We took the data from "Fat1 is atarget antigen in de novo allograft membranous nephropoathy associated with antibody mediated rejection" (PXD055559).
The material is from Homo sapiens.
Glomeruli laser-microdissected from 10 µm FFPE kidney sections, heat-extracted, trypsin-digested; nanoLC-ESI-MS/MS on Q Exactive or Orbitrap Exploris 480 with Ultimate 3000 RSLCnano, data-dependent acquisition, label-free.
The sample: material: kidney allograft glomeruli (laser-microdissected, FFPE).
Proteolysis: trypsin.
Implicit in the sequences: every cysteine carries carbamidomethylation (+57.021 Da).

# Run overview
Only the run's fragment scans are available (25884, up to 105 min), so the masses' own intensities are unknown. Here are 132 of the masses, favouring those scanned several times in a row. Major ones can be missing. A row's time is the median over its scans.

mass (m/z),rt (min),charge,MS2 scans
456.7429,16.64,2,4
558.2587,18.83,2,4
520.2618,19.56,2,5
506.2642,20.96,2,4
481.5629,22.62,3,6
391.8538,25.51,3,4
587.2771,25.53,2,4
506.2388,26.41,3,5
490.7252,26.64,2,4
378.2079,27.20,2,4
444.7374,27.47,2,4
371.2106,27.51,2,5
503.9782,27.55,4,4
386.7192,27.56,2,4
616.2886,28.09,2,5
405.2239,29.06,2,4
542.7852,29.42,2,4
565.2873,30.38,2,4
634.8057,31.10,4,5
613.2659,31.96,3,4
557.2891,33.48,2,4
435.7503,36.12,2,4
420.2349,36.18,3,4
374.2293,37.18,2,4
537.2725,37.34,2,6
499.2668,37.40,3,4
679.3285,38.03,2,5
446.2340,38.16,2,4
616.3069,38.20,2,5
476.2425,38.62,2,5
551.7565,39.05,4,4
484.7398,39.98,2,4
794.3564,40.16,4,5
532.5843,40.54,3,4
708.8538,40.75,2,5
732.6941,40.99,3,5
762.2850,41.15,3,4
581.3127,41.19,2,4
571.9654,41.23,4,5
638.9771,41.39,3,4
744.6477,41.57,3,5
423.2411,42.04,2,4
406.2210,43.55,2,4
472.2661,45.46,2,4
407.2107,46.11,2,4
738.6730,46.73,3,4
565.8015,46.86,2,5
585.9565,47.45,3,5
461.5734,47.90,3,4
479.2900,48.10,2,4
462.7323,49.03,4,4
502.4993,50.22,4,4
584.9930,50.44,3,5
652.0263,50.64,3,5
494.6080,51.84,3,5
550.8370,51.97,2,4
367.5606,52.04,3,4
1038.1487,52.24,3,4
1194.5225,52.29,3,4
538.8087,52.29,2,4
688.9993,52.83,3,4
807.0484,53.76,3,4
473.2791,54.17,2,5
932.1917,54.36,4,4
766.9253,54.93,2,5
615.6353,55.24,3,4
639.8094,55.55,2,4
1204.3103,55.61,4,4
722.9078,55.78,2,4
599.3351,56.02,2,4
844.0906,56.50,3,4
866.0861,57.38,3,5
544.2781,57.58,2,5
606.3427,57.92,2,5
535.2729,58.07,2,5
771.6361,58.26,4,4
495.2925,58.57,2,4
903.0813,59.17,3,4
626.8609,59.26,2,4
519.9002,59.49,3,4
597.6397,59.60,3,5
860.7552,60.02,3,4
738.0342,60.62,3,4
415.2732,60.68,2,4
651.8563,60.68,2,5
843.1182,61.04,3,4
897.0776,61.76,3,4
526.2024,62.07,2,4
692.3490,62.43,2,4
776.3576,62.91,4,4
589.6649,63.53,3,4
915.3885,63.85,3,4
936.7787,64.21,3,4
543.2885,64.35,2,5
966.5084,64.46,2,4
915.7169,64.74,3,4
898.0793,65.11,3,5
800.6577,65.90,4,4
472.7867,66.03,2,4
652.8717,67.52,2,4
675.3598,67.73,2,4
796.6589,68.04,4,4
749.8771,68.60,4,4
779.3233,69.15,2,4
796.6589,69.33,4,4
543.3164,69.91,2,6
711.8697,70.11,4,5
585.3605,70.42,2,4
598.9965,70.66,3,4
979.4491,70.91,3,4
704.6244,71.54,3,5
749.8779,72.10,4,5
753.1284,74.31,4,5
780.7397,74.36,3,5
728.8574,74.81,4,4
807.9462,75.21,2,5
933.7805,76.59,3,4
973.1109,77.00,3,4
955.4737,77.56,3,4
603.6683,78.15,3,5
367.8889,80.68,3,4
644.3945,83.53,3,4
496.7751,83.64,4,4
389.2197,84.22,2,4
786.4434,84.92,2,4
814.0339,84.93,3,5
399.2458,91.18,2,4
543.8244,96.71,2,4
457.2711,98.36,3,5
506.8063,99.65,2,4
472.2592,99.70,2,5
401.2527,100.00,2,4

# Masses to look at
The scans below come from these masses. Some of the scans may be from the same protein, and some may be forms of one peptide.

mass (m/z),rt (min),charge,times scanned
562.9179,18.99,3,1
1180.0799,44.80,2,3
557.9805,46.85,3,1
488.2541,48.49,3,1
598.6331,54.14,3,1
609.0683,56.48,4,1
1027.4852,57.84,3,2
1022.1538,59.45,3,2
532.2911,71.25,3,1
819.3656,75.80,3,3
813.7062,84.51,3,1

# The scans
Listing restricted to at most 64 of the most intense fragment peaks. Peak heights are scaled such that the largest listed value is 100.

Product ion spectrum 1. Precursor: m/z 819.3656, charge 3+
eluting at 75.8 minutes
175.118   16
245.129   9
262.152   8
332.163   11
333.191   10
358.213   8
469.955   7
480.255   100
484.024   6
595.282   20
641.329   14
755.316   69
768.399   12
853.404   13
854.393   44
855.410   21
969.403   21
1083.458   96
Sequence: FSTM(+15.99)PFLFCNINNVCN(+0.98)FASR, 60%; or FSTMP(+15.99)FLFCNINNVCN(+0.98)FASR, 30%
From: Collagen alpha-1(IV) chain (COL4A1, P02462)
Assigned peaks under the best match:
175.118 → y(1)
245.129 → y(2)-NH3
262.152 → y(2)
333.191 → y(3)
358.213 → internal PFL
480.255 → y(4)
595.282 → y(5)
755.316 → y(6)
854.393 → y(7)

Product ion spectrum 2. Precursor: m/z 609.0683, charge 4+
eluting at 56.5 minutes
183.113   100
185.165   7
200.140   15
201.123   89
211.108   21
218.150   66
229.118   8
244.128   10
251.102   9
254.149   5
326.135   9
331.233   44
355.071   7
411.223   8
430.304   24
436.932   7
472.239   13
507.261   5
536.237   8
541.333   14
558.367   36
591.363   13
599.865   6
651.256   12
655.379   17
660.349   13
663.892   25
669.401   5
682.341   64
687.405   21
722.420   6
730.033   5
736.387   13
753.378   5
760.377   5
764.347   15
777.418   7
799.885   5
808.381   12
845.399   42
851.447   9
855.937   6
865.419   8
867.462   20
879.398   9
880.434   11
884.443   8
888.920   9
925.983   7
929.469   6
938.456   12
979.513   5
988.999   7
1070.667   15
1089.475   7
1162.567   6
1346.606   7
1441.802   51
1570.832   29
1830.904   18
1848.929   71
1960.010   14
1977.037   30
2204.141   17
Sequence: EVDLKDYEDQQK(+14.02)QLEQVIAK, 85%; or anything else, 15%
From: Fibrinogen alpha chain (FGA, P02671)
Assigned peaks:
200.140 → y(2)-H2O
201.123 → a(2)
211.108 → b(2)-H2O
218.150 → y(2)
229.118 → b(2)
244.128 → internal KD
326.135 → b(3)-H2O
331.233 → y(3)
430.304 → y(4)
472.239 → internal DLKD
536.237 → internal KDYE
541.333 → y(5)-NH3
558.367 → y(5)
599.865 → y(10)^2
655.379 → y(11)-NH3^2
663.892 → y(11)^2
669.401 → y(6)-H2O
682.341 → b(6)-H2O
687.405 → y(6)
777.418 → y(13)-NH3^2
808.381 → b(13)-H2O^2
845.399 → b(7)-H2O
865.419 → b(14)-NH3^2
867.462 → y(14)^2
938.456 → b(15)^2
1070.667 → y(9)
1089.475 → b(9)-H2O
1441.802 → y(12)
1570.832 → y(13)
1830.904 → y(15)-H2O
1848.929 → y(15)
1960.010 → y(16)-NH3
1977.037 → y(16)

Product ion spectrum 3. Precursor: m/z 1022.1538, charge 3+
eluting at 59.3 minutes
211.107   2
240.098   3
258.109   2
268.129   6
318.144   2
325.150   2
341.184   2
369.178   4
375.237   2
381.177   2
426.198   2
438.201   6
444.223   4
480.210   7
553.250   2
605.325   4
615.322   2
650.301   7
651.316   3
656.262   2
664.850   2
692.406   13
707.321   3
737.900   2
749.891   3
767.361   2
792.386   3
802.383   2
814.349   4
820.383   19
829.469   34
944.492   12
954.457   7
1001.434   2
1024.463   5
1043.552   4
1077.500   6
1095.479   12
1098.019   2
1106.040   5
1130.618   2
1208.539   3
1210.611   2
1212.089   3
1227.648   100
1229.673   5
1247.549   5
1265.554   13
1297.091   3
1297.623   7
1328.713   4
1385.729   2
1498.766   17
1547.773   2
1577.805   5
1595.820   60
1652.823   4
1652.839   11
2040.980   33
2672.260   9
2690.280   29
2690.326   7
Sequence: GFP(+15.99)GPP(+15.99)GPDGLP(+15.99)GSMGPP(+15.99)GTPSVDHGFLVTR, 70%; or anything else, 30%
From: Collagen alpha-1(IV) chain (COL4A1, P02462), if the peptide is right
Assigned peaks:
211.107 → internal PP(+15.99)
240.098 → internal P(+15.99)GS-H2O
258.109 → internal P(+15.99)GS
268.129 → internal P(+15.99)GP
318.144 → b(3)
325.150 → internal GPP(+15.99)G
341.184 → internal GLP(+15.99)G
369.178 → internal PP(+15.99)GT
375.237 → y(3)
381.177 → internal P(+15.99)GPP(+15.99)
438.201 → internal P(+15.99)GPP(+15.99)G
480.210 → internal PP(+15.99)GPD
605.325 → y(11)-H2O^2
664.850 → y(12)^2
692.406 → y(6)
749.891 → y(14)^2
829.469 → y(7)
944.492 → y(8)
1024.463 → b(11)
1043.552 → y(9)
1106.040 → y(22)^2
1130.618 → y(10)
1210.611 → y(11)-NH3
1212.089 → y(24)^2
1227.648 → y(11)
1328.713 → y(12)
1385.729 → y(13)
1498.766 → y(14)
1577.805 → y(15)-H2O
1595.820 → y(15)
1652.839 → y(16)
2040.980 → y(20)
2672.260 → b(28)-H2O
2690.280 → y(27)

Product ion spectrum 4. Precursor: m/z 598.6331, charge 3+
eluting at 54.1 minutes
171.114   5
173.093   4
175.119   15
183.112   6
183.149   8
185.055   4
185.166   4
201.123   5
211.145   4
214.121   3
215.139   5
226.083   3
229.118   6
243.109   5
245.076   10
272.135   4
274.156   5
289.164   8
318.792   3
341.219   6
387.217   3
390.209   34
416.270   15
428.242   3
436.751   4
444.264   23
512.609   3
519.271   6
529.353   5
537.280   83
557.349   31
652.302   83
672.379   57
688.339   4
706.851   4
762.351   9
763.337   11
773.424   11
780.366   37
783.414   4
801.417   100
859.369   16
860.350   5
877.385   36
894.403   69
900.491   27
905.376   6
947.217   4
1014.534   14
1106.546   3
Sequence: MK(+14.02)GLIDEVNQDFTNR, 90%
From: Fibrinogen alpha chain (FGA, P02671)
Assigned peaks:
171.114 → internal GL
175.119 → y(1)
201.123 → internal ID-CO
214.121 → b(4)-NH3^2
229.118 → internal ID
243.109 → internal NQ
245.076 → internal DE
272.135 → y(2)-NH3
274.156 → b(2)
289.164 → y(2)
390.209 → y(3)
416.270 → a(4)
444.264 → b(4)
519.271 → y(4)-H2O
529.353 → a(5)
537.280 → y(4)
557.349 → b(5)
652.302 → y(5)
672.379 → b(6)
762.351 → y(6)-H2O
763.337 → y(6)-NH3
773.424 → a(7)
780.366 → y(6)
783.414 → b(7)-H2O
801.417 → b(7)
877.385 → y(7)-NH3
894.403 → y(7)
900.491 → b(8)
1014.534 → b(9)

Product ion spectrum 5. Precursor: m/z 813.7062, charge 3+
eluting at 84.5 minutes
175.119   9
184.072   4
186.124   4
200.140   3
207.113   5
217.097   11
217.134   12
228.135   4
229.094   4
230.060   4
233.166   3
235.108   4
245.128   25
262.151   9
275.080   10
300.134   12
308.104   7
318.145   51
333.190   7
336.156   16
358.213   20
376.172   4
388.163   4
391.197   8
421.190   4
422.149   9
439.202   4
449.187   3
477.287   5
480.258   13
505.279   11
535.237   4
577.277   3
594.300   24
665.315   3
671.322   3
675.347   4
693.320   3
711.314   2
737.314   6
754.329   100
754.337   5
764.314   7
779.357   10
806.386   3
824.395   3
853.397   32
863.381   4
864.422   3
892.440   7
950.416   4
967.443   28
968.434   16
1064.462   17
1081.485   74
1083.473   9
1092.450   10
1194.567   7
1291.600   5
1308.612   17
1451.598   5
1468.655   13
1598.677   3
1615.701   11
Sequence: FSTMPFLFCNINNVCNFASR, 99%
From: Collagen alpha-1(IV) chain (COL4A1, P02462)
Assigned peaks:
175.119 → y(1)
200.140 → internal NI-CO
207.113 → a(2)
217.097 → b(2)-H2O
228.135 → internal NI
229.094 → internal NN
235.108 → b(2)
245.128 → y(2)-NH3
262.151 → y(2)
275.080 → internal CN
308.104 → internal FC
318.145 → b(3)-H2O
333.190 → y(3)
336.156 → b(3)
358.213 → internal PFL
376.172 → internal MPF
388.163 → internal CNI
421.190 → internal LFC
422.149 → internal FCN
449.187 → b(4)-H2O
480.258 → y(4)
505.279 → internal PFLF
535.237 → internal LFCN
577.277 → y(5)-NH3
594.300 → y(5)
665.315 → internal PFLFC
711.314 → b(6)
737.314 → y(6)-NH3
754.329 → y(6)
779.357 → internal PFLFCN
806.386 → b(7)-H2O
824.395 → b(7)
853.397 → y(7)
950.416 → y(8)-NH3
967.443 → y(8)
1064.462 → y(9)-NH3
1081.485 → y(9)
1194.567 → y(10)
1291.600 → y(11)-NH3
1308.612 → y(11)
1451.598 → y(12)-NH3
1468.655 → y(12)
1598.677 → y(13)-NH3
1615.701 → y(13)

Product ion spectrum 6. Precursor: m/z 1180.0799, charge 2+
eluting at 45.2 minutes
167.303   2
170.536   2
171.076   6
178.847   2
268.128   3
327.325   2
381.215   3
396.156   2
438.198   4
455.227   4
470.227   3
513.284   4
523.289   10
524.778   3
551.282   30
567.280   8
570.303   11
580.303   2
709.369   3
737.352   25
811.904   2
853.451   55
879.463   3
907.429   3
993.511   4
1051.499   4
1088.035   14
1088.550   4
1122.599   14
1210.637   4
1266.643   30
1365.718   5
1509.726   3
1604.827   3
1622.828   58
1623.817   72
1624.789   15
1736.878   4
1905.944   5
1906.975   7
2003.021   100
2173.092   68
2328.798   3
Sequence: GEP(+15.99)GPP(+15.99)GLP(+15.99)GSVGSP(+15.99)GVP(+15.99)GIGPP(+15.99)GAR, 35%; or anything else, 65%
From: Collagen alpha-1(IV) chain (COL4A1, P02462), if the peptide is right
Assigned peaks:
171.076 → internal P(+15.99)G
268.128 → internal P(+15.99)GP
381.215 → internal PP(+15.99)GL
438.198 → internal P(+15.99)GPP(+15.99)G
513.284 → y(5)
551.282 → internal P(+15.99)GPP(+15.99)GL
570.303 → y(6)
737.352 → b(8)
811.904 → y(18)^2
853.451 → y(9)
907.429 → b(10)
993.511 → y(22)-NH3^2
1122.599 → y(12)
1266.643 → y(14)
1365.718 → y(15)
1604.827 → y(18)-H2O
1622.828 → y(18)
1905.944 → y(21)
2003.021 → y(22)
2173.092 → y(24)

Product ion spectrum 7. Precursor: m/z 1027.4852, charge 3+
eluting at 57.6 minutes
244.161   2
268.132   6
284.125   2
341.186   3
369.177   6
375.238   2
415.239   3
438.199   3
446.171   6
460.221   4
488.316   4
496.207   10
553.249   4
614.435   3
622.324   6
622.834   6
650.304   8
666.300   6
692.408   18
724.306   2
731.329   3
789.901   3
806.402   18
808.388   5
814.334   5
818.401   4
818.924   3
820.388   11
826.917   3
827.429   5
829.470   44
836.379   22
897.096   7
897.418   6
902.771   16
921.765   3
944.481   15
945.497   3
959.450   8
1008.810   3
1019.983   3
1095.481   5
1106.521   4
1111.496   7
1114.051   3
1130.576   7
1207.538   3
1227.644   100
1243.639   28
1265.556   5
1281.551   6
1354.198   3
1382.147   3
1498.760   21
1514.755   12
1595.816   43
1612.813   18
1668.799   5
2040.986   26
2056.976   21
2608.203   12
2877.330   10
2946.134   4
Sequence: GFP(+15.99)GPP(+15.99)GPDGLP(+15.99)GSM(+15.99)GPPGTP(+15.99)SVDHGFLVTR, 25%; or anything else, 75%
From: Collagen alpha-1(IV) chain (COL4A1, P02462), if the peptide is right
Assigned peaks:
369.177 → internal PGTP(+15.99)
375.238 → y(3)
415.239 → y(7)^2
438.199 → internal P(+15.99)GPP(+15.99)G
488.316 → y(4)
622.324 → y(11)^2
692.408 → y(6)
789.901 → y(15)-NH3^2
818.401 → y(16)-NH3^2
826.917 → y(16)^2
829.470 → y(7)
921.765 → y(28)^3
944.481 → y(8)
959.450 → y(29)^3
1019.983 → y(20)-H2O^2
1114.051 → y(22)^2
1130.576 → y(10)
1243.639 → y(11)
1281.551 → b(14)
1382.147 → y(28)^2
1498.760 → y(14)
1595.816 → y(15)
2056.976 → y(20)

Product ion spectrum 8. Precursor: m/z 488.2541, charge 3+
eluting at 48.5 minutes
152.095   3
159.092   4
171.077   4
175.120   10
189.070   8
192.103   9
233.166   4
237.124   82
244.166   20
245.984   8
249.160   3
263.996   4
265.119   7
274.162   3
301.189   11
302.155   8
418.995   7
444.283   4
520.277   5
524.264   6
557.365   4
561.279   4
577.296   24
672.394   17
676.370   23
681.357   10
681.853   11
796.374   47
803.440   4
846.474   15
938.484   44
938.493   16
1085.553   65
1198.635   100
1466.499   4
Sequence: TYLFK(+14.02)GSQYWR, 90%
From: Vitronectin (VTN, P04004)
Assigned peaks:
159.092 → immonium W
175.120 → y(1)
237.124 → a(2)
265.119 → b(2)
524.264 → y(3)
681.357 → y(10)^2
681.853 → y(10)^2 iso1
796.374 → y(6)
938.484 → y(7)
1085.553 → y(8)
1198.635 → y(9)

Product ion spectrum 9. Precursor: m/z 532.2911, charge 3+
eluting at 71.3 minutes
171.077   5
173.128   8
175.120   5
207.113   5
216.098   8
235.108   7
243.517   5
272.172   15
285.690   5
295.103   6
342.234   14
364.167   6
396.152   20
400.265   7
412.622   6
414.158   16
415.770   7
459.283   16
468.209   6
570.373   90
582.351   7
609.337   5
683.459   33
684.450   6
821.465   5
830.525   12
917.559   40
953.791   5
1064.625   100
Sequence: ESNTVFSFLGLKPR, 99%
From: SH3 domain-binding glutamic acid-rich-like protein 2 (SH3BGRL2, Q9UJC5)
Assigned peaks:
175.120 → y(1)
207.113 → internal FS-CO
216.098 → internal NT
235.108 → internal FS
272.172 → y(2)
285.690 → y(5)^2
342.234 → y(6)^2
400.265 → y(3)
414.158 → b(4)-H2O
415.770 → y(7)^2
459.283 → y(8)^2
570.373 → y(5)
582.351 → y(10)^2
683.459 → y(6)
830.525 → y(7)
917.559 → y(8)
1064.625 → y(9)

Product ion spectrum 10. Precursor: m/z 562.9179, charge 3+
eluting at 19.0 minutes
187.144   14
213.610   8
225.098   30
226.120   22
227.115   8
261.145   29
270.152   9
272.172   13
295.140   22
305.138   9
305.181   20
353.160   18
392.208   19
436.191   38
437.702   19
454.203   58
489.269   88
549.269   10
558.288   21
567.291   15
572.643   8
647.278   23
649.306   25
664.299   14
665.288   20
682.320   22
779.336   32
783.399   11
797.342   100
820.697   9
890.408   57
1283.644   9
Sequence: HSQTIDDP(+15.99)QCPSGTK, 75%; or anything else, 25%
From: Collagen alpha-1(IV) chain (COL4A1, P02462), if the peptide is right
Assigned peaks:
225.098 → b(2)
305.181 → y(3)
353.160 → b(3)
392.208 → y(4)
436.191 → b(4)-H2O
454.203 → b(4)
489.269 → y(5)
549.269 → b(5)-H2O
567.291 → b(5)
649.306 → y(6)
664.299 → b(6)-H2O
665.288 → b(6)-NH3
682.320 → b(6)
779.336 → b(7)-H2O
797.342 → b(7)
890.408 → y(8)

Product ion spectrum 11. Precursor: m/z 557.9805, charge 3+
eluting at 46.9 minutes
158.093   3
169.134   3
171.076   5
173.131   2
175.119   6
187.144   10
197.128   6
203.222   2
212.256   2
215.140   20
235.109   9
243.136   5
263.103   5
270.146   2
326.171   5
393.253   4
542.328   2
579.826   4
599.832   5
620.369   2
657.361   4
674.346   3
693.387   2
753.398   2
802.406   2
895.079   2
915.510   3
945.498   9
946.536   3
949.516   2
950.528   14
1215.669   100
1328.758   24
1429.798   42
Sequence: ELTIGSK(+28.03)LQDAEIAR, 85%; or anything else, 15%
From: Protein S100-A6 (S100A6, P06703)
Assigned peaks:
158.093 → y(1)-NH3
175.119 → y(1)
215.140 → a(2)
243.136 → b(2)
326.171 → b(3)-H2O
579.826 → y(10)^2
599.832 → y(11)-NH3^2
657.361 → b(12)^2
674.346 → y(6)
802.406 → y(7)
1215.669 → y(11)
1328.758 → y(12)
1429.798 → y(13)

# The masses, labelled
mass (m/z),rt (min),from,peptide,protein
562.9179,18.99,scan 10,HSQTIDDP(+15.99)QCPSGTK (uncertain),"COL4A1, if the peptide is right"
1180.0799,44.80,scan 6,GEP(+15.99)GPP(+15.99)GLP(+15.99)GSVGSP(+15.99)GVP(+15.99)GIGPP(+15.99)GAR (only a guess),"COL4A1, if the peptide is right"
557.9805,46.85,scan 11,ELTIGSK(+28.03)LQDAEIAR,S100A6
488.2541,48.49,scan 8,TYLFK(+14.02)GSQYWR,VTN
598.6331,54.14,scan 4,MK(+14.02)GLIDEVNQDFTNR,FGA
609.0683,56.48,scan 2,EVDLKDYEDQQK(+14.02)QLEQVIAK,FGA
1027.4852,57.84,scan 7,GFP(+15.99)GPP(+15.99)GPDGLP(+15.99)GSM(+15.99)GPPGTP(+15.99)SVDHGFLVTR (only a guess),"COL4A1, if the peptide is right"
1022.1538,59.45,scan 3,GFP(+15.99)GPP(+15.99)GPDGLP(+15.99)GSMGPP(+15.99)GTPSVDHGFLVTR (uncertain),"COL4A1, if the peptide is right"
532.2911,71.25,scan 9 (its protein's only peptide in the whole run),ESNTVFSFLGLKPR,SH3BGRL2 (rests on one peptide)
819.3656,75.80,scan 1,FSTM(+15.99)PFLFCNINNVCN(+0.98)FASR (site uncertain),COL4A1
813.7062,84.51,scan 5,FSTMPFLFCNINNVCNFASR,COL4A1

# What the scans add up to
- Scans 2 and 4: 2 peptides of Fibrinogen alpha chain (FGA, P02671). These scans cover residues 70-84 and 191-210 of its 866 residues.